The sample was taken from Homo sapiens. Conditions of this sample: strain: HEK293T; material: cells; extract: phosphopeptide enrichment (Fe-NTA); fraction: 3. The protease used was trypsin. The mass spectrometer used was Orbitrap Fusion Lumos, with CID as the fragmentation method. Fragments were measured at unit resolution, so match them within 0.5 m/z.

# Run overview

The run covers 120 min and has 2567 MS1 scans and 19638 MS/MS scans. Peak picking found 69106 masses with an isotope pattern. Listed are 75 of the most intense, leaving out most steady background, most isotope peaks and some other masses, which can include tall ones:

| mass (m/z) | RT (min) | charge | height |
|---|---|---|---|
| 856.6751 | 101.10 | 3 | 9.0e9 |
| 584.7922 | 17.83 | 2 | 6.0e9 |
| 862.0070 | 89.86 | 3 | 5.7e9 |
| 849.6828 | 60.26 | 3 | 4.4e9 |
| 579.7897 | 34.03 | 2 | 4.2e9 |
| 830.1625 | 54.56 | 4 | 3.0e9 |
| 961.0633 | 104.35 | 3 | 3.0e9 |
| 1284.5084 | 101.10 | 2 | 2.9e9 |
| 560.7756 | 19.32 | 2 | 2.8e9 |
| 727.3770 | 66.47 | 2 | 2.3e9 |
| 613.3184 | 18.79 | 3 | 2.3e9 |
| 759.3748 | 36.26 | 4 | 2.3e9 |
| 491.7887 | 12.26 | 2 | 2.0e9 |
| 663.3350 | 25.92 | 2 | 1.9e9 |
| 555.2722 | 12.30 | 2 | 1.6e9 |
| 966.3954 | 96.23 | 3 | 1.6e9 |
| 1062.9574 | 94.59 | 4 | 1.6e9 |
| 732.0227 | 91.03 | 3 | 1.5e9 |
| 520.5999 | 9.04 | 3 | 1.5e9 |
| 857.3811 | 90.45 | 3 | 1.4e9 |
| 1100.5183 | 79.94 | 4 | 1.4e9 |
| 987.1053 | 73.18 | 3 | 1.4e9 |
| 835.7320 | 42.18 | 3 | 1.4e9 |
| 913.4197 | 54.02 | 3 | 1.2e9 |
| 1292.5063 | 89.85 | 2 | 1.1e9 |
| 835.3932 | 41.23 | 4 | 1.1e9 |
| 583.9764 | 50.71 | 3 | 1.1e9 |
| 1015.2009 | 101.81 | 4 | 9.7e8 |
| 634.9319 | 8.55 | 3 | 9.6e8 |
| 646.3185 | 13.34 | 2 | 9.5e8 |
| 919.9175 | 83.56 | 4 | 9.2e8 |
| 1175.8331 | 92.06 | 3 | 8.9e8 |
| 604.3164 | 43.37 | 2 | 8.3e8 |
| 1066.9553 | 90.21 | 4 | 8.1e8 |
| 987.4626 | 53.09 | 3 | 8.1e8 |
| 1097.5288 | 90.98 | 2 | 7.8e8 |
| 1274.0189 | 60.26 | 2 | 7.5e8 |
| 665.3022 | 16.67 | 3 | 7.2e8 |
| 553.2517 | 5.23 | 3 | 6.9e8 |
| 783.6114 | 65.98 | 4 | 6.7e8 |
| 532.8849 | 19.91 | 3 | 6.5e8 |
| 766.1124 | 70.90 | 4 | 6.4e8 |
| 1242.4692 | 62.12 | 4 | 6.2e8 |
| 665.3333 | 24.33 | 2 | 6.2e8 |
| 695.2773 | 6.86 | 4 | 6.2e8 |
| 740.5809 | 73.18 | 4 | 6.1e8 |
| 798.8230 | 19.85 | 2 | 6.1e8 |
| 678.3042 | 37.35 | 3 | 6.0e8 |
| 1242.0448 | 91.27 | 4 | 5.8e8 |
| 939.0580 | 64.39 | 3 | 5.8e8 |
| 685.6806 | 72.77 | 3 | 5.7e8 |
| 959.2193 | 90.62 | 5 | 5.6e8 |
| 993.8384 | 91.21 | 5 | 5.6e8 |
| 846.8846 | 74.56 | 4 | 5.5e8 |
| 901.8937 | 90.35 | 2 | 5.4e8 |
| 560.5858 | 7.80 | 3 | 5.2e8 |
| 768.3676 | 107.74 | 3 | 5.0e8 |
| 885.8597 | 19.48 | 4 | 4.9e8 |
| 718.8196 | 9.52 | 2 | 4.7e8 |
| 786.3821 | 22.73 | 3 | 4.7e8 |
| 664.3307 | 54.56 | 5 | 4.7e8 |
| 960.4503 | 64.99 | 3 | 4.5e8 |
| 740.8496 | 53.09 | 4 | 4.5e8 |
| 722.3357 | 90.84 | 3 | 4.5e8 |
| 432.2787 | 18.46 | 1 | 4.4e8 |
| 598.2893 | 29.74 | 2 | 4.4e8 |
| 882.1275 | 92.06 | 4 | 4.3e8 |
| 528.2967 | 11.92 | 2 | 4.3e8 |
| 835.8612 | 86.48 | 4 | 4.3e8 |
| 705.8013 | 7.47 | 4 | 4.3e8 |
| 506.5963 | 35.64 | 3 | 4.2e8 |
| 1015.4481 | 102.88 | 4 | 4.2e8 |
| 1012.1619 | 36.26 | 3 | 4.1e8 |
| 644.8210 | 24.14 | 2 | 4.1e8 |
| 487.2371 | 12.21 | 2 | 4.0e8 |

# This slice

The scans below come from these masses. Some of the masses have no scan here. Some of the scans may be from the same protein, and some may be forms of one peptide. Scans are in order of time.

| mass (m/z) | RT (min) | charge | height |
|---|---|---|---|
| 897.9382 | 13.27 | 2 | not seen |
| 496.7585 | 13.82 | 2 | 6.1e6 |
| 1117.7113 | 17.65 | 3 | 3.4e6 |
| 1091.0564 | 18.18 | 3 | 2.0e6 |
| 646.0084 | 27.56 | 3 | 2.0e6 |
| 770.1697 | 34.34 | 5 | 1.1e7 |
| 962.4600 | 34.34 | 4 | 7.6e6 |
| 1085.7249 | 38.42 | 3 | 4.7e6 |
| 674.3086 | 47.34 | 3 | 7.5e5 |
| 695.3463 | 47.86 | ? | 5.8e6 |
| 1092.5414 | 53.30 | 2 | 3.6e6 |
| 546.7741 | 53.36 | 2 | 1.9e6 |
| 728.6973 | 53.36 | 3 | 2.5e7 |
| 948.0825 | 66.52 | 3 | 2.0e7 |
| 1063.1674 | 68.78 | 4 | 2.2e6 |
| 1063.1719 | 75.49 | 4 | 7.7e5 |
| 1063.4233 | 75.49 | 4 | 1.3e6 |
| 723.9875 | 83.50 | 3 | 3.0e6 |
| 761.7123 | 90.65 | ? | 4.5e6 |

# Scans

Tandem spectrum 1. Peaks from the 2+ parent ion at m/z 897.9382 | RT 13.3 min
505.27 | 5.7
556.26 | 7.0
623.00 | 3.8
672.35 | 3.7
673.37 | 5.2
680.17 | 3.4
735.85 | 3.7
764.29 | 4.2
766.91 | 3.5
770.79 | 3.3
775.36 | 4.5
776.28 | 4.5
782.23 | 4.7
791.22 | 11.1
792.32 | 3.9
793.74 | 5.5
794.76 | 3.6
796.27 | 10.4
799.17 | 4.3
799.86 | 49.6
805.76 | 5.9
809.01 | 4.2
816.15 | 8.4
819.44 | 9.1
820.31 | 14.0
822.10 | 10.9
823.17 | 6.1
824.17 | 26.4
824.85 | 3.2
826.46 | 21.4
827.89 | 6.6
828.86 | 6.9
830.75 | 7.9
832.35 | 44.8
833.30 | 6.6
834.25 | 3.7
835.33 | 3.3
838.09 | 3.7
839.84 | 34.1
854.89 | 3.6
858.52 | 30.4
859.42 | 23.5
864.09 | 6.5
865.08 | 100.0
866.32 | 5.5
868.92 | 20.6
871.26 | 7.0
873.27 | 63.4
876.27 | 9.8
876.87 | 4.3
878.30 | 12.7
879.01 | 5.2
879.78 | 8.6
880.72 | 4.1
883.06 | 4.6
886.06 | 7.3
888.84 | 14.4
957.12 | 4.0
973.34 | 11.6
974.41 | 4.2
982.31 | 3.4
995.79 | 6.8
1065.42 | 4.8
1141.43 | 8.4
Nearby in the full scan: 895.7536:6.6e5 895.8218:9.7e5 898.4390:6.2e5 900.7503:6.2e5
Proposed sequence: (tmt)-VASS(ph)PAPPEGPSHPR
P(correct): 50%
Could also be: (tmt)-VAS(ph)SPAPPEGPSHPR - 10%
The peaks do not settle the modification site.
Interpreted peaks (best match):
505.27 | 5.7 ?
556.26 | 7.0 b4-98
623.00 | 3.8 ?
672.35 | 3.7 ?
673.37 | 5.2 ?
680.17 | 3.4 ?
735.85 | 3.7 ?
764.29 | 4.2 ?
766.91 | 3.5 ?
770.79 | 3.3 ?
775.36 | 4.5 ?
776.28 | 4.5 ?
782.23 | 4.7 ?
791.22 | 11.1 ?
792.32 | 3.9 ?
793.74 | 5.5 ?
794.76 | 3.6 ?
796.27 | 10.4 ?
799.17 | 4.3 ?
799.86 | 49.6 ?
805.76 | 5.9 ?
809.01 | 4.2 ?
816.15 | 8.4 ?
819.44 | 9.1 ?
820.31 | 14.0 ?
822.10 | 10.9 b6
823.17 | 6.1 b6+i
824.17 | 26.4 ?
824.85 | 3.2 ?
826.46 | 21.4 ?
827.89 | 6.6 ?
828.86 | 6.9 ?
830.75 | 7.9 ?
832.35 | 44.8 ?
833.30 | 6.6 ?
834.25 | 3.7 ?
835.33 | 3.3 ?
838.09 | 3.7 ?
839.84 | 34.1 ?
854.89 | 3.6 ?
858.52 | 30.4 ?
859.42 | 23.5 ?
864.09 | 6.5 ?
865.08 | 100.0 ?
866.32 | 5.5 ?
868.92 | 20.6 ?
871.26 | 7.0 ?
873.27 | 63.4 ?
876.27 | 9.8 y8
876.87 | 4.3 ?
878.30 | 12.7 ?
879.01 | 5.2 ?
879.78 | 8.6 ?
880.72 | 4.1 ?
883.06 | 4.6 ?
886.06 | 7.3 ?
888.84 | 14.4 prec-18^2
957.12 | 4.0 ?
973.34 | 11.6 y9
974.41 | 4.2 y9+i
982.31 | 3.4 ?
995.79 | 6.8 ?
1065.42 | 4.8 ?
1141.43 | 8.4 y11

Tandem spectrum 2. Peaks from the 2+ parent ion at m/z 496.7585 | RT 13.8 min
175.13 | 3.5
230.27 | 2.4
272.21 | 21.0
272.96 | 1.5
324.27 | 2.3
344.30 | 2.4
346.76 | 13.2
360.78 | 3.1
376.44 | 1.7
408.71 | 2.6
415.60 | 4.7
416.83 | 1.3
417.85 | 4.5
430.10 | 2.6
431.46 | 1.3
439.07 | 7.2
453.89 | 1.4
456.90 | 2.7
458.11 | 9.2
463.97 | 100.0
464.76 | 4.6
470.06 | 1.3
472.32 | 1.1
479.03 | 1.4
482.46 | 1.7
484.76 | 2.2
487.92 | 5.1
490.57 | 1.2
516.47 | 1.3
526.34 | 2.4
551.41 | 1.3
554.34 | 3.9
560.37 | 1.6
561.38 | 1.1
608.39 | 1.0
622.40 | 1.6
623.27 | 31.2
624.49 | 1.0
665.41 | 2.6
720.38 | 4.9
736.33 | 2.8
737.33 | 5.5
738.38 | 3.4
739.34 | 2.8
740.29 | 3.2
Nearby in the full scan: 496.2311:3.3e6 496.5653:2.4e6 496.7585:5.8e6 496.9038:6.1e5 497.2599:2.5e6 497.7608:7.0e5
Proposed sequence: (tmt)-GGPLS(ph)PR
P(correct): 95%
Interpreted peaks:
175.13 | 3.5 y1
230.27 | 2.4 ?
272.21 | 21.0 y2
272.96 | 1.5 ?
324.27 | 2.3 ?
344.30 | 2.4 b2
346.76 | 13.2 ?
360.78 | 3.1 ?
376.44 | 1.7 ?
408.71 | 2.6 ?
415.60 | 4.7 ?
416.83 | 1.3 ?
417.85 | 4.5 ?
430.10 | 2.6 ?
431.46 | 1.3 ?
439.07 | 7.2 y3
453.89 | 1.4 ?
456.90 | 2.7 ?
458.11 | 9.2 ?
463.97 | 100.0 ?
464.76 | 4.6 ?
470.06 | 1.3 ?
472.32 | 1.1 ?
479.03 | 1.4 ?
482.46 | 1.7 ?
484.76 | 2.2 ?
487.92 | 5.1 prec-18^2
490.57 | 1.2 ?
516.47 | 1.3 ?
526.34 | 2.4 a4
551.41 | 1.3 y5-98
554.34 | 3.9 b4
560.37 | 1.6 ?
561.38 | 1.1 ?
608.39 | 1.0 y6-98
622.40 | 1.6 ?
623.27 | 31.2 b5-98
624.49 | 1.0 ?
665.41 | 2.6 ?
720.38 | 4.9 b6-98
736.33 | 2.8 ?
737.33 | 5.5 ?
738.38 | 3.4 ?
739.34 | 2.8 ?
740.29 | 3.2 ?

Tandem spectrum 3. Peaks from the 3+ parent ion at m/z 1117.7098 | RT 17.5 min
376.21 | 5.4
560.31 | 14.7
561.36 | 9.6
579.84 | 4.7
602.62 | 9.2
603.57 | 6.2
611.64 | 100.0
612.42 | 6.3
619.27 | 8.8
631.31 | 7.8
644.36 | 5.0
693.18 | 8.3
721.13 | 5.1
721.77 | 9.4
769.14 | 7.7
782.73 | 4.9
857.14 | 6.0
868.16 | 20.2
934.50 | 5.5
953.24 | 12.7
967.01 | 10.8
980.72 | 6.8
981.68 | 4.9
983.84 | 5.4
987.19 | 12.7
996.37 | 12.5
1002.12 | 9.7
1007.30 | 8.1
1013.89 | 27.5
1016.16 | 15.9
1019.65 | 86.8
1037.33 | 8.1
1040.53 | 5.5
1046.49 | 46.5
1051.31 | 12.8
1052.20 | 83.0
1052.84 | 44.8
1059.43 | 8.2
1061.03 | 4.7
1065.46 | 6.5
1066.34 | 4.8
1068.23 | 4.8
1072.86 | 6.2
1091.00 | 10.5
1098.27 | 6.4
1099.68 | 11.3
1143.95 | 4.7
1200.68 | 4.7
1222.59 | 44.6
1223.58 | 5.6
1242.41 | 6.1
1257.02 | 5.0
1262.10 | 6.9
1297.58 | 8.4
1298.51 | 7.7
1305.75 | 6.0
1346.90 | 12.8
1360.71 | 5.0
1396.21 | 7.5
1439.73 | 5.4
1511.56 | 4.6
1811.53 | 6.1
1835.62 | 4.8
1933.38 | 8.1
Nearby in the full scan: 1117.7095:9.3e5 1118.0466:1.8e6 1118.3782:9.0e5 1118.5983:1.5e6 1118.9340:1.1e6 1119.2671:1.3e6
Proposed sequence: (tmt)-GHDDDVS(ph)S(ph)T(ph)S(ph)EDDGYPEDM(ox)DQDK(tmt)
P(correct): 70%
Interpreted peaks:
376.21 | 5.4 y1
560.31 | 14.7 ?
561.36 | 9.6 ?
579.84 | 4.7 ?
602.62 | 9.2 ?
603.57 | 6.2 ?
611.64 | 100.0 y8^2
612.42 | 6.3 ?
619.27 | 8.8 y3
631.31 | 7.8 ?
644.36 | 5.0 ?
693.18 | 8.3 y9^2
721.13 | 5.1 ?
721.77 | 9.4 y10^2
769.14 | 7.7 b5
782.73 | 4.9 ?
857.14 | 6.0 ?
868.16 | 20.2 b6
934.50 | 5.5 ?
953.24 | 12.7 ?
967.01 | 10.8 ?
980.72 | 6.8 ?
981.68 | 4.9 ?
983.84 | 5.4 b14^2
987.19 | 12.7 ?
996.37 | 12.5 y6
1002.12 | 9.7 ?
1007.30 | 8.1 a7
1013.89 | 27.5 ?
1016.16 | 15.9 b15-98^2
1019.65 | 86.8 ?
1037.33 | 8.1 ?
1040.53 | 5.5 ?
1046.49 | 46.5 ?
1051.31 | 12.8 ?
1052.20 | 83.0 ?
1052.84 | 44.8 ?
1059.43 | 8.2 ?
1061.03 | 4.7 ?
1065.46 | 6.5 ?
1066.34 | 4.8 ?
1068.23 | 4.8 ?
1072.86 | 6.2 ?
1091.00 | 10.5 ?
1098.27 | 6.4 ?
1099.68 | 11.3 ?
1143.95 | 4.7 ?
1200.68 | 4.7 ?
1222.59 | 44.6 y8
1223.58 | 5.6 y8+i
1242.41 | 6.1 y17^2
1257.02 | 5.0 ?
1262.10 | 6.9 ?
1297.58 | 8.4 ?
1298.51 | 7.7 ?
1305.75 | 6.0 ?
1346.90 | 12.8 ?
1360.71 | 5.0 ?
1396.21 | 7.5 ?
1439.73 | 5.4 b22-98^2
1511.56 | 4.6 ?
1811.53 | 6.1 b13-98
1835.62 | 4.8 ?
1933.38 | 8.1 ?

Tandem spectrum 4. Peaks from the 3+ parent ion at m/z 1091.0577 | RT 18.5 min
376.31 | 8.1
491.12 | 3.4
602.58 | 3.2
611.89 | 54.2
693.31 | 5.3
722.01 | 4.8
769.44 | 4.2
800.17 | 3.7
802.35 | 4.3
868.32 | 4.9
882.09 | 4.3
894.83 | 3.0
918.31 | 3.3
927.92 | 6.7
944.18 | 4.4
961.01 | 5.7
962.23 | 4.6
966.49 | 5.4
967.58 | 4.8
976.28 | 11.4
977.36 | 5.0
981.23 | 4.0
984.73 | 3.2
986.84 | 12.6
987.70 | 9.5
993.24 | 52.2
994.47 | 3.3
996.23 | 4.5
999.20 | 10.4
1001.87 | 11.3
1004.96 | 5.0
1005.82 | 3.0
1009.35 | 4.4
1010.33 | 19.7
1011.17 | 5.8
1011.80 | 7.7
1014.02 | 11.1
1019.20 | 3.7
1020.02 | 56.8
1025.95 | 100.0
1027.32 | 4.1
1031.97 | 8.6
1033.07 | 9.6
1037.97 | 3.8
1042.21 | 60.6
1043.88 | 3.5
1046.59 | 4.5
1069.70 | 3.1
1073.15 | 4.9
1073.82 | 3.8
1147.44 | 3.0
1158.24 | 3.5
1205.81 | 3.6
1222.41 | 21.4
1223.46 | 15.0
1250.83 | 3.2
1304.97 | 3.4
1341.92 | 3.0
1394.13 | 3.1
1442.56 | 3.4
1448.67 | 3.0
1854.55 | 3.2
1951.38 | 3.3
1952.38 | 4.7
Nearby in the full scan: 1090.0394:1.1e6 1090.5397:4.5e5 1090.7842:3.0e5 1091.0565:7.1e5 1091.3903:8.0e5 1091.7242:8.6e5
Proposed sequence: (tmt)-GHDDDVS(ph)S(ph)TS(ph)EDDGYPEDM(ox)DQDK(tmt)
P(correct): 50%
Could also be: (tmt)-GHDDDVS(ph)ST(ph)S(ph)EDDGYPEDM(ox)DQDK(tmt) - 20%; (tmt)-GHDDDVS(ph)S(ph)T(ph)SEDDGYPEDM(ox)DQDK(tmt) - 15%; (tmt)-GHDDDVSS(ph)T(ph)S(ph)EDDGYPEDM(ox)DQDK(tmt) - 10%
The peaks do not settle the modification site.
Interpreted peaks (best match):
376.31 | 8.1 y1
491.12 | 3.4 y2
602.58 | 3.2 ?
611.89 | 54.2 y8^2
693.31 | 5.3 y9^2
722.01 | 4.8 y10^2
769.44 | 4.2 b5
800.17 | 3.7 b11^2
802.35 | 4.3 ?
868.32 | 4.9 b6
882.09 | 4.3 ?
894.83 | 3.0 b14-98^2
918.31 | 3.3 ?
927.92 | 6.7 ?
944.18 | 4.4 ?
961.01 | 5.7 ?
962.23 | 4.6 ?
966.49 | 5.4 ?
967.58 | 4.8 ?
976.28 | 11.4 ?
977.36 | 5.0 ?
981.23 | 4.0 ?
984.73 | 3.2 y14^2
986.84 | 12.6 y15-98^2
987.70 | 9.5 ?
993.24 | 52.2 ?
994.47 | 3.3 ?
996.23 | 4.5 ?
999.20 | 10.4 ?
1001.87 | 11.3 ?
1004.96 | 5.0 ?
1005.82 | 3.0 ?
1009.35 | 4.4 ?
1010.33 | 19.7 ?
1011.17 | 5.8 ?
1011.80 | 7.7 ?
1014.02 | 11.1 ?
1019.20 | 3.7 ?
1020.02 | 56.8 ?
1025.95 | 100.0 ?
1027.32 | 4.1 ?
1031.97 | 8.6 ?
1033.07 | 9.6 ?
1037.97 | 3.8 ?
1042.21 | 60.6 ?
1043.88 | 3.5 ?
1046.59 | 4.5 ?
1069.70 | 3.1 ?
1073.15 | 4.9 ?
1073.82 | 3.8 b16^2
1147.44 | 3.0 ?
1158.24 | 3.5 ?
1205.81 | 3.6 ?
1222.41 | 21.4 y8
1223.46 | 15.0 y8+i
1250.83 | 3.2 ?
1304.97 | 3.4 ?
1341.92 | 3.0 b21-98^2
1394.13 | 3.1 ?
1442.56 | 3.4 y10
1448.67 | 3.0 b22^2
1854.55 | 3.2 ?
1951.38 | 3.3 ?
1952.38 | 4.7 ?

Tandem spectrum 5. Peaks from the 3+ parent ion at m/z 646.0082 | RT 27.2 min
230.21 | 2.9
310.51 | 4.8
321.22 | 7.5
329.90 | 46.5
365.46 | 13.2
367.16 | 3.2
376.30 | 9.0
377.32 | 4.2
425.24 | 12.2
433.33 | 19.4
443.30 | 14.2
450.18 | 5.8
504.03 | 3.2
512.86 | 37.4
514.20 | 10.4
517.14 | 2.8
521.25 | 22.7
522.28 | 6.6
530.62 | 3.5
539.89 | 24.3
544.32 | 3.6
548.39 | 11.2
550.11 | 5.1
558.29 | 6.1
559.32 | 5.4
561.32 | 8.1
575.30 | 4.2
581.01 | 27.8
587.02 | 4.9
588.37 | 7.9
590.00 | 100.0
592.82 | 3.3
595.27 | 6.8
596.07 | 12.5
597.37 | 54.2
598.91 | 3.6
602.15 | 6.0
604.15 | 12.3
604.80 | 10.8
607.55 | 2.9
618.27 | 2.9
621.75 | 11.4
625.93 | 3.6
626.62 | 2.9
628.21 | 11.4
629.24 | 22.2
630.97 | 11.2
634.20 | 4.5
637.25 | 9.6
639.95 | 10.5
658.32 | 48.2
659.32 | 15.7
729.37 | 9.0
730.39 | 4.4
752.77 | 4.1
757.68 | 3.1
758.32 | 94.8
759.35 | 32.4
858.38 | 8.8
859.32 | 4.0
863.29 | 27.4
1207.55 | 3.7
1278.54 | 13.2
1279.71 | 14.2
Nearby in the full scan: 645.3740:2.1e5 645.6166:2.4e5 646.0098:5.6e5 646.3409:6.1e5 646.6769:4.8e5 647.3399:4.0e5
Proposed sequence: unassigned

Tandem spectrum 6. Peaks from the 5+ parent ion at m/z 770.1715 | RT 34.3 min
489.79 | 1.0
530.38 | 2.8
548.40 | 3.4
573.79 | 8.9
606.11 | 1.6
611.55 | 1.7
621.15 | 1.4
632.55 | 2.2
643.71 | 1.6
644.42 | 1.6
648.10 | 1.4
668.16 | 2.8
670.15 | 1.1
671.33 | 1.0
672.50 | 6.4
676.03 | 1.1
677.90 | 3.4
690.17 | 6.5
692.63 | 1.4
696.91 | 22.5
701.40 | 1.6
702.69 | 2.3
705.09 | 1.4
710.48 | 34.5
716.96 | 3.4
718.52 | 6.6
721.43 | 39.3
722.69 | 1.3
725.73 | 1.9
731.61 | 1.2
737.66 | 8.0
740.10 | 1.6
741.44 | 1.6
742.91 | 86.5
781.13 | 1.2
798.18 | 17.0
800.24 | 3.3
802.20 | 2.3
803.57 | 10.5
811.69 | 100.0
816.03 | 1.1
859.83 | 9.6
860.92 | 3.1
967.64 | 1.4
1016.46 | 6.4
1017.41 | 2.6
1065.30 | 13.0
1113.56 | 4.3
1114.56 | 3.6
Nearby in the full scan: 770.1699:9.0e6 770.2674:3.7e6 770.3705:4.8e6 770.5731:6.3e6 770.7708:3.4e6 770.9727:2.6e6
Proposed sequence: (tmt)-ASASRPQPAPADGADPPPAEEPEARPDGEGS(ph)PGK(tmt)
P(correct): 90%
Interpreted peaks:
489.79 | 1.0 ?
530.38 | 2.8 y3
548.40 | 3.4 b9^2
573.79 | 8.9 ?
606.11 | 1.6 ?
611.55 | 1.7 ?
621.15 | 1.4 ?
632.55 | 2.2 b11^2
643.71 | 1.6 ?
644.42 | 1.6 ?
648.10 | 1.4 ?
668.16 | 2.8 ?
670.15 | 1.1 ?
671.33 | 1.0 ?
672.50 | 6.4 ?
676.03 | 1.1 ?
677.90 | 3.4 ?
690.17 | 6.5 ?
692.63 | 1.4 ?
696.91 | 22.5 ?
701.40 | 1.6 ?
702.69 | 2.3 ?
705.09 | 1.4 ?
710.48 | 34.5 y18^3
716.96 | 3.4 ?
718.52 | 6.6 b13^2
721.43 | 39.3 ?
722.69 | 1.3 ?
725.73 | 1.9 ?
731.61 | 1.2 ?
737.66 | 8.0 ?
740.10 | 1.6 ?
741.44 | 1.6 ?
742.91 | 86.5 y19^3
781.13 | 1.2 ?
798.18 | 17.0 ?
800.24 | 3.3 ?
802.20 | 2.3 ?
803.57 | 10.5 y13^2
811.69 | 100.0 b15^2
816.03 | 1.1 ?
859.83 | 9.6 b16^2
860.92 | 3.1 ?
967.64 | 1.4 ?
1016.46 | 6.4 ?
1017.41 | 2.6 ?
1065.30 | 13.0 y18^2
1113.56 | 4.3 y19^2
1114.56 | 3.6 ?

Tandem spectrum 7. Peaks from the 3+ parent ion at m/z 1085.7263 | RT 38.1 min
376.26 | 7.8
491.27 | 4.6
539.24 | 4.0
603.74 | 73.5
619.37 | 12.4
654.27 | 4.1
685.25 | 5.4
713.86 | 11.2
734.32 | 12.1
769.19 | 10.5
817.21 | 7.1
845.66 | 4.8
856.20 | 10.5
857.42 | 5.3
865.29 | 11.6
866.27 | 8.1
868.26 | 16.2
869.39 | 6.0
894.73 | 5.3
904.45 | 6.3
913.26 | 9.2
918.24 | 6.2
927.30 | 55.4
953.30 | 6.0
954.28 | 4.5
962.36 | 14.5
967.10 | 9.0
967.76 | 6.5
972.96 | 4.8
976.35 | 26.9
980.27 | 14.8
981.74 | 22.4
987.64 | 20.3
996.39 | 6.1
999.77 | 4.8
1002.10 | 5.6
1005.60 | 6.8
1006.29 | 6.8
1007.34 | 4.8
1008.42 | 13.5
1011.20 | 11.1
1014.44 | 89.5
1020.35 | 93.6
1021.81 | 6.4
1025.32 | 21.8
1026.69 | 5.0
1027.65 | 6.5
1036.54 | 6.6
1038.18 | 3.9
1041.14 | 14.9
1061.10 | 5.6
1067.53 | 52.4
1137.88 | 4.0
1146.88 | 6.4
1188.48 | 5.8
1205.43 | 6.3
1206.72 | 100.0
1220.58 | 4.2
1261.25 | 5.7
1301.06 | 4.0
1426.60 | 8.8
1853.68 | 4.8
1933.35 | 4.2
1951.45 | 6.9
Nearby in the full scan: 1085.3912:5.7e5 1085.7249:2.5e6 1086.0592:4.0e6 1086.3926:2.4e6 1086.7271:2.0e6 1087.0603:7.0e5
Proposed sequence: (tmt)-GHDDDVS(ph)S(ph)TS(ph)EDDGYPEDMDQDK(tmt)
P(correct): 45%
Could also be: (tmt)-GHDDDVSS(ph)T(ph)S(ph)EDDGYPEDMDQDK(tmt) - 20%; (tmt)-GHDDDVS(ph)ST(ph)S(ph)EDDGYPEDMDQDK(tmt) - 20%; (tmt)-GHDDDVS(ph)S(ph)T(ph)SEDDGYPEDMDQDK(tmt) - 10%
The peaks do not settle the modification site.
Interpreted peaks (best match):
376.26 | 7.8 y1
491.27 | 4.6 y2
539.24 | 4.0 b3
603.74 | 73.5 ?
619.37 | 12.4 y3
654.27 | 4.1 b4
685.25 | 5.4 y9^2
713.86 | 11.2 y10^2
734.32 | 12.1 y4
769.19 | 10.5 b5
817.21 | 7.1 ?
845.66 | 4.8 ?
856.20 | 10.5 ?
857.42 | 5.3 ?
865.29 | 11.6 y5
866.27 | 8.1 ?
868.26 | 16.2 b6
869.39 | 6.0 b6+i
894.73 | 5.3 b14-98^2
904.45 | 6.3 ?
913.26 | 9.2 ?
918.24 | 6.2 ?
927.30 | 55.4 ?
953.30 | 6.0 ?
954.28 | 4.5 ?
962.36 | 14.5 y6-18
967.10 | 9.0 ?
967.76 | 6.5 y14-18^2
972.96 | 4.8 ?
976.35 | 26.9 b15-98^2
980.27 | 14.8 y6
981.74 | 22.4 ?
987.64 | 20.3 ?
996.39 | 6.1 ?
999.77 | 4.8 ?
1002.10 | 5.6 ?
1005.60 | 6.8 ?
1006.29 | 6.8 ?
1007.34 | 4.8 ?
1008.42 | 13.5 ?
1011.20 | 11.1 ?
1014.44 | 89.5 ?
1020.35 | 93.6 ?
1021.81 | 6.4 ?
1025.32 | 21.8 b15^2
1026.69 | 5.0 ?
1027.65 | 6.5 y15^2
1036.54 | 6.6 ?
1038.18 | 3.9 ?
1041.14 | 14.9 ?
1061.10 | 5.6 ?
1067.53 | 52.4 ?
1137.88 | 4.0 ?
1146.88 | 6.4 b18-98^2
1188.48 | 5.8 y8-18
1205.43 | 6.3 b9-98
1206.72 | 100.0 y8
1220.58 | 4.2 ?
1261.25 | 5.7 b19^2
1301.06 | 4.0 ?
1426.60 | 8.8 y10
1853.68 | 4.8 ?
1933.35 | 4.2 ?
1951.45 | 6.9 b15-98

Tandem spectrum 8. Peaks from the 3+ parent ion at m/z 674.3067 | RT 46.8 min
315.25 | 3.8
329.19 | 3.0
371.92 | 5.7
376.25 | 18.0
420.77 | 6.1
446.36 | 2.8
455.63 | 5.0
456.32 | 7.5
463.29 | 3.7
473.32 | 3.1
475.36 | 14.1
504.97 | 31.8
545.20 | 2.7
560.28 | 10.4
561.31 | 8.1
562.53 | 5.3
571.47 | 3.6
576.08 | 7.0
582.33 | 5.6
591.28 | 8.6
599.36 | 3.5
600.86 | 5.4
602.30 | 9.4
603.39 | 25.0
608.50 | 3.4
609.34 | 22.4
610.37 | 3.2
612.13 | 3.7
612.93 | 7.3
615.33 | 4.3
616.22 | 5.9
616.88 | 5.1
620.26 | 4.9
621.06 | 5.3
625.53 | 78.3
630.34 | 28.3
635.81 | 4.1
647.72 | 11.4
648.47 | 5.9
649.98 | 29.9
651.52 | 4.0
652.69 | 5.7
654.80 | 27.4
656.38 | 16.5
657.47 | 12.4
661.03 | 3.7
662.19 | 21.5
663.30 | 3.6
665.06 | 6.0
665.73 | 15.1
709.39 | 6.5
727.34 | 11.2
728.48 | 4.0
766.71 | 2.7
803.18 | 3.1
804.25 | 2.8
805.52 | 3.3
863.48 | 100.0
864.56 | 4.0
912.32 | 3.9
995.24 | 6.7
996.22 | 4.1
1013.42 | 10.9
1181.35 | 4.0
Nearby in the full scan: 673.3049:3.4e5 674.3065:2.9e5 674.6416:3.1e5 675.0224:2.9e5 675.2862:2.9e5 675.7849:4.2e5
Proposed sequence: (tmt)-PC(cam)S(ph)EETPAIS(ph)PSK(tmt)
P(correct): 75%
Could also be: (tmt)-PC(cam)SEET(ph)PAIS(ph)PSK(tmt) - 20%
The peaks do not settle the modification site.
Interpreted peaks (best match):
315.25 | 3.8 y4-98^2
329.19 | 3.0 ?
371.92 | 5.7 y5-98^2
376.25 | 18.0 y1
420.77 | 6.1 ?
446.36 | 2.8 ?
455.63 | 5.0 ?
456.32 | 7.5 ?
463.29 | 3.7 y2
473.32 | 3.1 ?
475.36 | 14.1 ?
504.97 | 31.8 y7^2
545.20 | 2.7 ?
560.28 | 10.4 y3
561.31 | 8.1 ?
562.53 | 5.3 ?
571.47 | 3.6 ?
576.08 | 7.0 ?
582.33 | 5.6 ?
591.28 | 8.6 b8^2
599.36 | 3.5 ?
600.86 | 5.4 ?
602.30 | 9.4 ?
603.39 | 25.0 ?
608.50 | 3.4 ?
609.34 | 22.4 ?
610.37 | 3.2 ?
612.13 | 3.7 ?
612.93 | 7.3 ?
615.33 | 4.3 ?
616.22 | 5.9 ?
616.88 | 5.1 ?
620.26 | 4.9 ?
621.06 | 5.3 ?
625.53 | 78.3 ?
630.34 | 28.3 ?
635.81 | 4.1 ?
647.72 | 11.4 b9^2
648.47 | 5.9 ?
649.98 | 29.9 ?
651.52 | 4.0 ?
652.69 | 5.7 ?
654.80 | 27.4 ?
656.38 | 16.5 ?
657.47 | 12.4 ?
661.03 | 3.7 ?
662.19 | 21.5 ?
663.30 | 3.6 ?
665.06 | 6.0 ?
665.73 | 15.1 ?
709.39 | 6.5 y4-18
727.34 | 11.2 y4
728.48 | 4.0 y4+i
766.71 | 2.7 ?
803.18 | 3.1 ?
804.25 | 2.8 ?
805.52 | 3.3 ?
863.48 | 100.0 ?
864.56 | 4.0 ?
912.32 | 3.9 b5
995.24 | 6.7 ?
996.22 | 4.1 ?
1013.42 | 10.9 b6
1181.35 | 4.0 b8

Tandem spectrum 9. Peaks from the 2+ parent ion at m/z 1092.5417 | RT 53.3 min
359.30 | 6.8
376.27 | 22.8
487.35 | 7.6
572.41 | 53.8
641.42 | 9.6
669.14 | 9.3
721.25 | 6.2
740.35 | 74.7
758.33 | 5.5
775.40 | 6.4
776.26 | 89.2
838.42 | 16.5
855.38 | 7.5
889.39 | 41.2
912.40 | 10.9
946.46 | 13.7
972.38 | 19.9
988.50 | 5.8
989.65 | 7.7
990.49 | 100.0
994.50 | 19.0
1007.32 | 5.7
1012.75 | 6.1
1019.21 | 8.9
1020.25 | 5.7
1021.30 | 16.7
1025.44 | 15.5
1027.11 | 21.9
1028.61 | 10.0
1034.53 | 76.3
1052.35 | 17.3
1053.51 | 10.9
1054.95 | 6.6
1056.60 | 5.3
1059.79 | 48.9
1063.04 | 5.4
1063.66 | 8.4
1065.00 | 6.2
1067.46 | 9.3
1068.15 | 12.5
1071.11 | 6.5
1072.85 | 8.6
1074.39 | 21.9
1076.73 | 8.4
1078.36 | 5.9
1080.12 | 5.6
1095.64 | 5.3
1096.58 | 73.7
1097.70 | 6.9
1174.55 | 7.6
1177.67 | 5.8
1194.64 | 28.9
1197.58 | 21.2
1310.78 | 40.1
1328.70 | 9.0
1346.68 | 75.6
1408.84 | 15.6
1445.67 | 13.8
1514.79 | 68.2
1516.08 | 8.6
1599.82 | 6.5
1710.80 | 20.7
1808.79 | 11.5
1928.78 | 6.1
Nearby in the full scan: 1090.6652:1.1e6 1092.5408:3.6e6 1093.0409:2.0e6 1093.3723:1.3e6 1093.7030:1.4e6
Proposed sequence: (tmt)-EQSSDLTPSGDVS(ph)PVK(tmt)
P(correct): 99%
Interpreted peaks:
359.30 | 6.8 ?
376.27 | 22.8 y1
487.35 | 7.6 b2
572.41 | 53.8 y3
641.42 | 9.6 y4-98
669.14 | 9.3 ?
721.25 | 6.2 y4-18
740.35 | 74.7 y5-98
758.33 | 5.5 b5-18
775.40 | 6.4 ?
776.26 | 89.2 b5
838.42 | 16.5 y5
855.38 | 7.5 y6-98
889.39 | 41.2 b6
912.40 | 10.9 y7-98
946.46 | 13.7 ?
972.38 | 19.9 b7-18
988.50 | 5.8 ?
989.65 | 7.7 ?
990.49 | 100.0 b7
994.50 | 19.0 ?
1007.32 | 5.7 ?
1012.75 | 6.1 ?
1019.21 | 8.9 ?
1020.25 | 5.7 ?
1021.30 | 16.7 ?
1025.44 | 15.5 ?
1027.11 | 21.9 ?
1028.61 | 10.0 ?
1034.53 | 76.3 ?
1052.35 | 17.3 ?
1053.51 | 10.9 ?
1054.95 | 6.6 ?
1056.60 | 5.3 ?
1059.79 | 48.9 ?
1063.04 | 5.4 ?
1063.66 | 8.4 ?
1065.00 | 6.2 ?
1067.46 | 9.3 ?
1068.15 | 12.5 ?
1071.11 | 6.5 ?
1072.85 | 8.6 ?
1074.39 | 21.9 ?
1076.73 | 8.4 ?
1078.36 | 5.9 ?
1080.12 | 5.6 ?
1095.64 | 5.3 ?
1096.58 | 73.7 y9-98
1097.70 | 6.9 y9-98+i
1174.55 | 7.6 b9
1177.67 | 5.8 y9-17
1194.64 | 28.9 y9
1197.58 | 21.2 y10-98
1310.78 | 40.1 y11-98
1328.70 | 9.0 b11-18
1346.68 | 75.6 b11
1408.84 | 15.6 y11
1445.67 | 13.8 b12
1514.79 | 68.2 b13-98
1516.08 | 8.6 ?
1599.82 | 6.5 y14-98
1710.80 | 20.7 b15-98
1808.79 | 11.5 b15
1928.78 | 6.1 ?

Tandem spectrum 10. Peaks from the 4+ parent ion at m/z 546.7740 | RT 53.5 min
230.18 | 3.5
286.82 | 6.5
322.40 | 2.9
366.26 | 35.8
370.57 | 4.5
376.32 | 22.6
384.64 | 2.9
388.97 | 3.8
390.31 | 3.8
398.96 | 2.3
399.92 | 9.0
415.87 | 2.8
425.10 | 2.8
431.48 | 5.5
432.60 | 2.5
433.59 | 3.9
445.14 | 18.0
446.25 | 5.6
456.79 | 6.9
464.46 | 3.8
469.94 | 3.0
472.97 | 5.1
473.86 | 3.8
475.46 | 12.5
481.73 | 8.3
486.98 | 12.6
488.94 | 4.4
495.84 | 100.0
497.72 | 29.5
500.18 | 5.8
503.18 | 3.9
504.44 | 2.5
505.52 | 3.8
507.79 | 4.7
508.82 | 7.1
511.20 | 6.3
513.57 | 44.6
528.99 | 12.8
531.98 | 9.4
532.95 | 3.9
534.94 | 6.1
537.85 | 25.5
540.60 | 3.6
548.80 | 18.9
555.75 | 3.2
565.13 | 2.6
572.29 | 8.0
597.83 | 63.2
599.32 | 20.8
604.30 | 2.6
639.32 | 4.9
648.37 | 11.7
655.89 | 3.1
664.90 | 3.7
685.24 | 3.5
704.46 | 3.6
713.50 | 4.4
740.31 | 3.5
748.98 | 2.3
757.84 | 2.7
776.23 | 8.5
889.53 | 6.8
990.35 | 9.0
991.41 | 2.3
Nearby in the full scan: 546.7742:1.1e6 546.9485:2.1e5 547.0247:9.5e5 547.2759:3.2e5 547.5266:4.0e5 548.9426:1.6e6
Same neutral mass as scan 9, at another charge and at about the same time. Recurring here: that scan's b2, b5, b7, y1 and y3.
Proposed sequence: (tmt)-EQSSDLTPSGDVS(ph)PVK(tmt)
P(correct): 95%
Interpreted peaks:
230.18 | 3.5 ?
286.82 | 6.5 ?
322.40 | 2.9 ?
366.26 | 35.8 ?
370.57 | 4.5 ?
376.32 | 22.6 y1
384.64 | 2.9 ?
388.97 | 3.8 ?
390.31 | 3.8 ?
398.96 | 2.3 ?
399.92 | 9.0 ?
415.87 | 2.8 ?
425.10 | 2.8 ?
431.48 | 5.5 ?
432.60 | 2.5 ?
433.59 | 3.9 ?
445.14 | 18.0 b6^2
446.25 | 5.6 ?
456.79 | 6.9 y7-98^2
464.46 | 3.8 ?
469.94 | 3.0 ?
472.97 | 5.1 ?
473.86 | 3.8 ?
475.46 | 12.5 y2
481.73 | 8.3 ?
486.98 | 12.6 b2
488.94 | 4.4 ?
495.84 | 100.0 b7^2
497.72 | 29.5 ?
500.18 | 5.8 y8-98^2
503.18 | 3.9 ?
504.44 | 2.5 ?
505.52 | 3.8 ?
507.79 | 4.7 ?
508.82 | 7.1 ?
511.20 | 6.3 ?
513.57 | 44.6 ?
528.99 | 12.8 ?
531.98 | 9.4 ?
532.95 | 3.9 ?
534.94 | 6.1 ?
537.85 | 25.5 ?
540.60 | 3.6 ?
548.80 | 18.9 y9-98^2
555.75 | 3.2 ?
565.13 | 2.6 ?
572.29 | 8.0 y3
597.83 | 63.2 y9^2
599.32 | 20.8 y10-98^2
604.30 | 2.6 ?
639.32 | 4.9 ?
648.37 | 11.7 y10^2
655.89 | 3.1 y11-98^2
664.90 | 3.7 ?
685.24 | 3.5 ?
704.46 | 3.6 ?
713.50 | 4.4 ?
740.31 | 3.5 y5-98
748.98 | 2.3 ?
757.84 | 2.7 b13-98^2
776.23 | 8.5 b5
889.53 | 6.8 ?
990.35 | 9.0 b7
991.41 | 2.3 b7+i

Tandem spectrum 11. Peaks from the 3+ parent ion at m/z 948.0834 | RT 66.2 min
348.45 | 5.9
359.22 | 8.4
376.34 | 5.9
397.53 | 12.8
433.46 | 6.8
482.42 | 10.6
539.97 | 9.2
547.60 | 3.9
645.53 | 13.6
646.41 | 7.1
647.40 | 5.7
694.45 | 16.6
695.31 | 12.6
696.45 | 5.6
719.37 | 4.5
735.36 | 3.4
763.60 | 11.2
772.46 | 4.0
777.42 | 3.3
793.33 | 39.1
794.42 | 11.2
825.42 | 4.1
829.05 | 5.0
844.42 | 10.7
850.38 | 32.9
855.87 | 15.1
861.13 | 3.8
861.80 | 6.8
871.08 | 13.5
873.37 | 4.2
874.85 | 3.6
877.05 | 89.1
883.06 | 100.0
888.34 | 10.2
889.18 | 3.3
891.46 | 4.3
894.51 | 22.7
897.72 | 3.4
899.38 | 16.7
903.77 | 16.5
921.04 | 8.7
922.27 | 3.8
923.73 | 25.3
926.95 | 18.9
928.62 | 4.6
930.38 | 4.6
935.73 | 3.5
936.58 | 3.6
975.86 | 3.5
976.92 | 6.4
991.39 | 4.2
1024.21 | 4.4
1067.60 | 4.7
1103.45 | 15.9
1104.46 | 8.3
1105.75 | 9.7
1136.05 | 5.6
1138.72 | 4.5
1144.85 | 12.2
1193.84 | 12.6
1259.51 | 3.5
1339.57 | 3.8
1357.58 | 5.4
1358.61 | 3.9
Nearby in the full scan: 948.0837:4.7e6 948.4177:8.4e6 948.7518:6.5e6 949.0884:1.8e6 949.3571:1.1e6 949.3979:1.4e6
Proposed sequence: none found

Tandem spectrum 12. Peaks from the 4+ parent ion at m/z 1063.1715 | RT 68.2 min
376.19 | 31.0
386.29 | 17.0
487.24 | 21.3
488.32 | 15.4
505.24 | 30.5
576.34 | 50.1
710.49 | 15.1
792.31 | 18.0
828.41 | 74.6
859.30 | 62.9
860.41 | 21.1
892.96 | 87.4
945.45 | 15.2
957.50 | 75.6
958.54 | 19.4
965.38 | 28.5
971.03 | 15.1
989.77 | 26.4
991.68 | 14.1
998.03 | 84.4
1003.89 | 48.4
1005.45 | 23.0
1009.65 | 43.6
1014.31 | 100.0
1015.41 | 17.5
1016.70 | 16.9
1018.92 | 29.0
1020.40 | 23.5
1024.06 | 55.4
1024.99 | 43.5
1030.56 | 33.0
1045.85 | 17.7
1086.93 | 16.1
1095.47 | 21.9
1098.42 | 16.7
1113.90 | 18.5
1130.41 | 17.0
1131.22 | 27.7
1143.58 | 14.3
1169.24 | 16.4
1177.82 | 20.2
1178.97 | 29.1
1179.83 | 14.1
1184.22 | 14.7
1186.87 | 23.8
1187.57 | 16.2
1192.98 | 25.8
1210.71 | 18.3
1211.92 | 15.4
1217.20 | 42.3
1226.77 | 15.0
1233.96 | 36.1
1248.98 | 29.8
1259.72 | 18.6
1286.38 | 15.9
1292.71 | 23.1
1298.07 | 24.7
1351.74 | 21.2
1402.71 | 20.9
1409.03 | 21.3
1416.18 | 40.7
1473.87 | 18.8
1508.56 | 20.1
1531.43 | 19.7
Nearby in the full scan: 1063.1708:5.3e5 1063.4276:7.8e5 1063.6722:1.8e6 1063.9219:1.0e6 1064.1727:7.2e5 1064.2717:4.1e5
Proposed sequence: (tmt)-MAGQEIPEEGREVEEFS(ph)EDDDEDDS(ph)DDSEAEK(tmt)
P(correct): 80%
Could also be: (tmt)-MAGQEIPEEGREVEEFS(ph)EDDDEDDSDDS(ph)EAEK(tmt) - 15%
The peaks do not settle the modification site.
Interpreted peaks (best match):
376.19 | 31.0 y1
386.29 | 17.0 ?
487.24 | 21.3 y2-18
488.32 | 15.4 ?
505.24 | 30.5 y2
576.34 | 50.1 y3
710.49 | 15.1 y10^2
792.31 | 18.0 y5
828.41 | 74.6 b13^2
859.30 | 62.9 b6
860.41 | 21.1 b6+i
892.96 | 87.4 b14^2
945.45 | 15.2 ?
957.50 | 75.6 b15^2
958.54 | 19.4 ?
965.38 | 28.5 ?
971.03 | 15.1 ?
989.77 | 26.4 ?
991.68 | 14.1 ?
998.03 | 84.4 ?
1003.89 | 48.4 ?
1005.45 | 23.0 y7-17
1009.65 | 43.6 ?
1014.31 | 100.0 ?
1015.41 | 17.5 ?
1016.70 | 16.9 ?
1018.92 | 29.0 ?
1020.40 | 23.5 ?
1024.06 | 55.4 ?
1024.99 | 43.5 ?
1030.56 | 33.0 ?
1045.85 | 17.7 ?
1086.93 | 16.1 ?
1095.47 | 21.9 y16^2
1098.42 | 16.7 ?
1113.90 | 18.5 ?
1130.41 | 17.0 ?
1131.22 | 27.7 y26^3
1143.58 | 14.3 ?
1169.24 | 16.4 ?
1177.82 | 20.2 ?
1178.97 | 29.1 b18^2
1179.83 | 14.1 ?
1184.22 | 14.7 ?
1186.87 | 23.8 ?
1187.57 | 16.2 b19-98^2
1192.98 | 25.8 ?
1210.71 | 18.3 ?
1211.92 | 15.4 ?
1217.20 | 42.3 ?
1226.77 | 15.0 ?
1233.96 | 36.1 ?
1248.98 | 29.8 ?
1259.72 | 18.6 ?
1286.38 | 15.9 y9-18
1292.71 | 23.1 ?
1298.07 | 24.7 y19^2
1351.74 | 21.2 b21^2
1402.71 | 20.9 ?
1409.03 | 21.3 ?
1416.18 | 40.7 b22^2
1473.87 | 18.8 b23^2
1508.56 | 20.1 ?
1531.43 | 19.7 b24^2 or y11-17

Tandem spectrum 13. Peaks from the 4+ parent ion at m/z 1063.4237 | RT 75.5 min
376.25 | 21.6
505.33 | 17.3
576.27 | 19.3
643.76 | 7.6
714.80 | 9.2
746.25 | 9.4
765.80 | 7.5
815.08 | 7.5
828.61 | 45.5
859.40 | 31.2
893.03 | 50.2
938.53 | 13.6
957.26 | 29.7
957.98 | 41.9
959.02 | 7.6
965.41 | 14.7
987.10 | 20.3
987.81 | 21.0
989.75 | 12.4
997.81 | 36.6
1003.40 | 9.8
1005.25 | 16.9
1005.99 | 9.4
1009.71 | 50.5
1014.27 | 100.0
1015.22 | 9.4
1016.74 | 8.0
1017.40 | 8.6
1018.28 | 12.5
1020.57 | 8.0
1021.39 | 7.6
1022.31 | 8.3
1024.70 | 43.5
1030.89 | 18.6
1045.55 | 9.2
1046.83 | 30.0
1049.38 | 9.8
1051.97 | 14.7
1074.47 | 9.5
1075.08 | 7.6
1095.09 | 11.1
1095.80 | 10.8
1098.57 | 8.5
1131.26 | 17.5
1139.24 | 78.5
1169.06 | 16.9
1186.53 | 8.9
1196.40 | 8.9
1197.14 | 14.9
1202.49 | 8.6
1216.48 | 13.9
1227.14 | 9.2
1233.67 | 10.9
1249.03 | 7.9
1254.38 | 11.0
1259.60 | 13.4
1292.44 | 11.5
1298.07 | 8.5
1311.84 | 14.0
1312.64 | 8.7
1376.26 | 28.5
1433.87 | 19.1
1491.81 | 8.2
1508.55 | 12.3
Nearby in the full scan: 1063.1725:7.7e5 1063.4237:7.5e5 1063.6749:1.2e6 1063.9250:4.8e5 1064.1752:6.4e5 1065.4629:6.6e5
Proposed sequence: (tmt)-MAGQEIPEEGREVEEFSEDDDEDDS(ph)DDS(ph)EAEK(tmt) with an M+1 precursor
P(correct): 99%
Interpreted peaks:
376.25 | 21.6 y1
505.33 | 17.3 y2
576.27 | 19.3 y3
643.76 | 7.6 y9-98^2
714.80 | 9.2 b11^2
746.25 | 9.4 b5
765.80 | 7.5 y11-98^2
815.08 | 7.5 y11^2
828.61 | 45.5 b13^2
859.40 | 31.2 b6
893.03 | 50.2 b14^2
938.53 | 13.6 b7-18 or y14-98^2
957.26 | 29.7 ?
957.98 | 41.9 ?
959.02 | 7.6 ?
965.41 | 14.7 ?
987.10 | 20.3 ?
987.81 | 21.0 ?
989.75 | 12.4 ?
997.81 | 36.6 ?
1003.40 | 9.8 ?
1005.25 | 16.9 ?
1005.99 | 9.4 ?
1009.71 | 50.5 ?
1014.27 | 100.0 ?
1015.22 | 9.4 ?
1016.74 | 8.0 ?
1017.40 | 8.6 ?
1018.28 | 12.5 ?
1020.57 | 8.0 ?
1021.39 | 7.6 ?
1022.31 | 8.3 ?
1024.70 | 43.5 ?
1030.89 | 18.6 b16^2
1045.55 | 9.2 ?
1046.83 | 30.0 ?
1049.38 | 9.8 ?
1051.97 | 14.7 y15^2
1074.47 | 9.5 b17^2
1075.08 | 7.6 ?
1095.09 | 11.1 ?
1095.80 | 10.8 y16^2
1098.57 | 8.5 ?
1131.26 | 17.5 y26^3
1139.24 | 78.5 b18^2
1169.06 | 16.9 y17^2 or y27^3
1186.53 | 8.9 a9
1196.40 | 8.9 b19^2 or b9-18
1197.14 | 14.9 ?
1202.49 | 8.6 ?
1216.48 | 13.9 ?
1227.14 | 9.2 ?
1233.67 | 10.9 y18^2
1249.03 | 7.9 y19-98^2
1254.38 | 11.0 ?
1259.60 | 13.4 ?
1292.44 | 11.5 ?
1298.07 | 8.5 y19^2
1311.84 | 14.0 b21^2
1312.64 | 8.7 ?
1376.26 | 28.5 b22^2
1433.87 | 19.1 b23^2
1491.81 | 8.2 ?
1508.55 | 12.3 ?

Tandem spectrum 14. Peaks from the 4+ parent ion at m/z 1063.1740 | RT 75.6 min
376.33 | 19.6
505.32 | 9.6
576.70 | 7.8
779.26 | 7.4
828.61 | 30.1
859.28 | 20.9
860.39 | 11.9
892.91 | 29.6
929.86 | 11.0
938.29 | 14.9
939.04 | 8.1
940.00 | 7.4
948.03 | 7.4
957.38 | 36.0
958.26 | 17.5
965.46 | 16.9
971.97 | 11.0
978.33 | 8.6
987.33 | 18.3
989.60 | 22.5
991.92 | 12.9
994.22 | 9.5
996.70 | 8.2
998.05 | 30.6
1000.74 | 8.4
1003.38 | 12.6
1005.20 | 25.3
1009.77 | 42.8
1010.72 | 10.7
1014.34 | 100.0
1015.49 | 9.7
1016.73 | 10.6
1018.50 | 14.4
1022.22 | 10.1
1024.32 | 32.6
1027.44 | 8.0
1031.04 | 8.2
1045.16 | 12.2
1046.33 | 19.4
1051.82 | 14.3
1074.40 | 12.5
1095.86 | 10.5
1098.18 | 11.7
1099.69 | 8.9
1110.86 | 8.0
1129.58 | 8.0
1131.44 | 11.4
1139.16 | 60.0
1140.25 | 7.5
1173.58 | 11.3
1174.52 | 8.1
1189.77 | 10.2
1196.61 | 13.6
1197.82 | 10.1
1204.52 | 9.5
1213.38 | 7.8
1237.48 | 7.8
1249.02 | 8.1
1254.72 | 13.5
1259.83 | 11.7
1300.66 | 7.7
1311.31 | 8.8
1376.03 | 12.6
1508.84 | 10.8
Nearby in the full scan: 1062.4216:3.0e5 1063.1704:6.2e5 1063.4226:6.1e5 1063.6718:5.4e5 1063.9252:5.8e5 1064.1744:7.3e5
Proposed sequence: (tmt)-MAGQEIPEEGREVEEFSEDDDEDDS(ph)DDS(ph)EAEK(tmt)
P(correct): 98%
Interpreted peaks:
376.33 | 19.6 y1
505.32 | 9.6 y2
576.70 | 7.8 ?
779.26 | 7.4 b12^2
828.61 | 30.1 b13^2
859.28 | 20.9 b6
860.39 | 11.9 b6+i
892.91 | 29.6 b14^2
929.86 | 11.0 y13^2
938.29 | 14.9 y14-98^2 or b7-18
939.04 | 8.1 ?
940.00 | 7.4 ?
948.03 | 7.4 ?
957.38 | 36.0 b15^2
958.26 | 17.5 ?
965.46 | 16.9 ?
971.97 | 11.0 ?
978.33 | 8.6 ?
987.33 | 18.3 y6
989.60 | 22.5 ?
991.92 | 12.9 ?
994.22 | 9.5 ?
996.70 | 8.2 ?
998.05 | 30.6 ?
1000.74 | 8.4 ?
1003.38 | 12.6 ?
1005.20 | 25.3 ?
1009.77 | 42.8 ?
1010.72 | 10.7 ?
1014.34 | 100.0 ?
1015.49 | 9.7 ?
1016.73 | 10.6 ?
1018.50 | 14.4 ?
1022.22 | 10.1 ?
1024.32 | 32.6 ?
1027.44 | 8.0 ?
1031.04 | 8.2 b16^2
1045.16 | 12.2 ?
1046.33 | 19.4 y16-98^2
1051.82 | 14.3 y15^2
1074.40 | 12.5 b17^2
1095.86 | 10.5 ?
1098.18 | 11.7 ?
1099.69 | 8.9 ?
1110.86 | 8.0 ?
1129.58 | 8.0 ?
1131.44 | 11.4 ?
1139.16 | 60.0 b18^2
1140.25 | 7.5 ?
1173.58 | 11.3 ?
1174.52 | 8.1 ?
1189.77 | 10.2 ?
1196.61 | 13.6 b19^2 or b9-18
1197.82 | 10.1 ?
1204.52 | 9.5 ?
1213.38 | 7.8 ?
1237.48 | 7.8 ?
1249.02 | 8.1 ?
1254.72 | 13.5 ?
1259.83 | 11.7 ?
1300.66 | 7.7 ?
1311.31 | 8.8 ?
1376.03 | 12.6 b22^2
1508.84 | 10.8 ?

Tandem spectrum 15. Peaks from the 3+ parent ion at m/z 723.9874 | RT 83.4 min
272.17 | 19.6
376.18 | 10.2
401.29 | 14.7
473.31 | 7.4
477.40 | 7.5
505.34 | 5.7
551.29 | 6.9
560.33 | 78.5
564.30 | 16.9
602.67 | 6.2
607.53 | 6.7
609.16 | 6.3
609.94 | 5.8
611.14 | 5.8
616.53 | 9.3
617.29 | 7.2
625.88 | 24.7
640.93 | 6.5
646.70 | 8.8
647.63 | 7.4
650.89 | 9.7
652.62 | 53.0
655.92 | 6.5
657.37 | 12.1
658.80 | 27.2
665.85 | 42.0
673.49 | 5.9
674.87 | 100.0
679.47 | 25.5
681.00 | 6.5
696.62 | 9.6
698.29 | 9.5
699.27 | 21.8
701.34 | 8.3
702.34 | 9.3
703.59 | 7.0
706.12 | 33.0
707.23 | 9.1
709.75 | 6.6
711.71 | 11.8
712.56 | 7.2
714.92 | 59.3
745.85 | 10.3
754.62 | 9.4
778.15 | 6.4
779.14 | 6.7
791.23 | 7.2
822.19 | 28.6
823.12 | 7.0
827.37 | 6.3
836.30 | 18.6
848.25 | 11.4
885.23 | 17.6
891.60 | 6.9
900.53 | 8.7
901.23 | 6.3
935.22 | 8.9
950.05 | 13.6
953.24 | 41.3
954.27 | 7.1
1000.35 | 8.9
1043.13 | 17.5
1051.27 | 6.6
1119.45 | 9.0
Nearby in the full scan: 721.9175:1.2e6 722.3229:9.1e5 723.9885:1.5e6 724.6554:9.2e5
Proposed sequence: (tmt)-TVSS(ph)SS(ph)LPSLEEYEPR
P(correct): 20%
Could also be: (tmt)-TVSSS(ph)S(ph)LPSLEEYEPR - 20%; (tmt)-TVS(ph)SSS(ph)LPSLEEYEPR - 15%; (tmt)-TVSS(ph)S(ph)SLPSLEEYEPR - 10%
The peaks do not settle the modification site.
Interpreted peaks (best match):
272.17 | 19.6 y2
376.18 | 10.2 ?
401.29 | 14.7 y3
473.31 | 7.4 ?
477.40 | 7.5 ?
505.34 | 5.7 ?
551.29 | 6.9 y9-18^2
560.33 | 78.5 y9^2
564.30 | 16.9 y4
602.67 | 6.2 ?
607.53 | 6.7 ?
609.16 | 6.3 ?
609.94 | 5.8 ?
611.14 | 5.8 ?
616.53 | 9.3 ?
617.29 | 7.2 ?
625.88 | 24.7 b10-98^2
640.93 | 6.5 ?
646.70 | 8.8 ?
647.63 | 7.4 ?
650.89 | 9.7 ?
652.62 | 53.0 ?
655.92 | 6.5 ?
657.37 | 12.1 ?
658.80 | 27.2 ?
665.85 | 42.0 b10-18^2
673.49 | 5.9 b5-98
674.87 | 100.0 b10^2
679.47 | 25.5 ?
681.00 | 6.5 ?
696.62 | 9.6 ?
698.29 | 9.5 ?
699.27 | 21.8 ?
701.34 | 8.3 ?
702.34 | 9.3 ?
703.59 | 7.0 ?
706.12 | 33.0 ?
707.23 | 9.1 ?
709.75 | 6.6 ?
711.71 | 11.8 ?
712.56 | 7.2 ?
714.92 | 59.3 ?
745.85 | 10.3 ?
754.62 | 9.4 ?
778.15 | 6.4 ?
779.14 | 6.7 ?
791.23 | 7.2 ?
822.19 | 28.6 y6 or y14-98^2
823.12 | 7.0 ?
827.37 | 6.3 y13^2
836.30 | 18.6 b13-98^2
848.25 | 11.4 ?
885.23 | 17.6 ?
891.60 | 6.9 ?
900.53 | 8.7 ?
901.23 | 6.3 ?
935.22 | 8.9 y7
950.05 | 13.6 b14^2
953.24 | 41.3 ?
954.27 | 7.1 ?
1000.35 | 8.9 ?
1043.13 | 17.5 ?
1051.27 | 6.6 b7
1119.45 | 9.0 y9

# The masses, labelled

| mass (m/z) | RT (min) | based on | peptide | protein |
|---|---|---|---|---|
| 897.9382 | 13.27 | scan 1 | (tmt)-VASS(ph)PAPPEGPSHPR (only a guess) | CIT, if the peptide is right |
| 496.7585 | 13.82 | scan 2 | (tmt)-GGPLS(ph)PR | TNRC18 |
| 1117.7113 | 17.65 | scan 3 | (tmt)-GHDDDVS(ph)S(ph)T(ph)S(ph)EDDGYPEDM(ox)DQDK(tmt) (uncertain) | WBP11, if the peptide is right |
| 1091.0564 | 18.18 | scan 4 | (tmt)-GHDDDVS(ph)S(ph)TS(ph)EDDGYPEDM(ox)DQDK(tmt) (site uncertain) | WBP11 |
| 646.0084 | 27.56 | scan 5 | not assigned | - |
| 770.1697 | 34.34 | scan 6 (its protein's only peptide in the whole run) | (tmt)-ASASRPQPAPADGADPPPAEEPEARPDGEGS(ph)PGK(tmt) | BCR (rests on one peptide) |
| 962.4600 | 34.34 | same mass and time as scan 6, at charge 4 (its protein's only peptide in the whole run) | (tmt)-ASASRPQPAPADGADPPPAEEPEARPDGEGS(ph)PGK(tmt) | BCR (rests on one peptide) |
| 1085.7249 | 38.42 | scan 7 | (tmt)-GHDDDVS(ph)S(ph)TS(ph)EDDGYPEDMDQDK(tmt) (site uncertain) | WBP11 |
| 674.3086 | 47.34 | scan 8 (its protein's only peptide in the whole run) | (tmt)-PC(cam)S(ph)EETPAIS(ph)PSK(tmt) (site uncertain) | DUT (rests on one peptide) |
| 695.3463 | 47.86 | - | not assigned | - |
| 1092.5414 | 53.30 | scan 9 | (tmt)-EQSSDLTPSGDVS(ph)PVK(tmt) | DGCR8 |
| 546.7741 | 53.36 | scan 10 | (tmt)-EQSSDLTPSGDVS(ph)PVK(tmt) | DGCR8 |
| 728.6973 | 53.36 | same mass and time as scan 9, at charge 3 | (tmt)-EQSSDLTPSGDVS(ph)PVK(tmt) | DGCR8 |
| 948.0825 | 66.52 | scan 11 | not assigned | - |
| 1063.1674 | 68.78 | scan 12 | (tmt)-MAGQEIPEEGREVEEFS(ph)EDDDEDDS(ph)DDSEAEK(tmt) (site uncertain) | WBP11 |
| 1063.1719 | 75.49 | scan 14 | (tmt)-MAGQEIPEEGREVEEFSEDDDEDDS(ph)DDS(ph)EAEK(tmt) | WBP11 |
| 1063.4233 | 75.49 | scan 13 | (tmt)-MAGQEIPEEGREVEEFSEDDDEDDS(ph)DDS(ph)EAEK(tmt) with an M+1 precursor | WBP11 |
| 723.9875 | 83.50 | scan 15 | (tmt)-TVSS(ph)SS(ph)LPSLEEYEPR (only a guess) | HELZ, if the peptide is right |
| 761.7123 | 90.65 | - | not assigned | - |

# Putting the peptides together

- Scans 4, 7, 12, 13 and 14: 2 peptides of WW domain-binding protein 11 (WBP11, Q9Y2W2). These scans cover residues 244-266 and 337-368 of its 641 residues. Scan 3 may belong here too.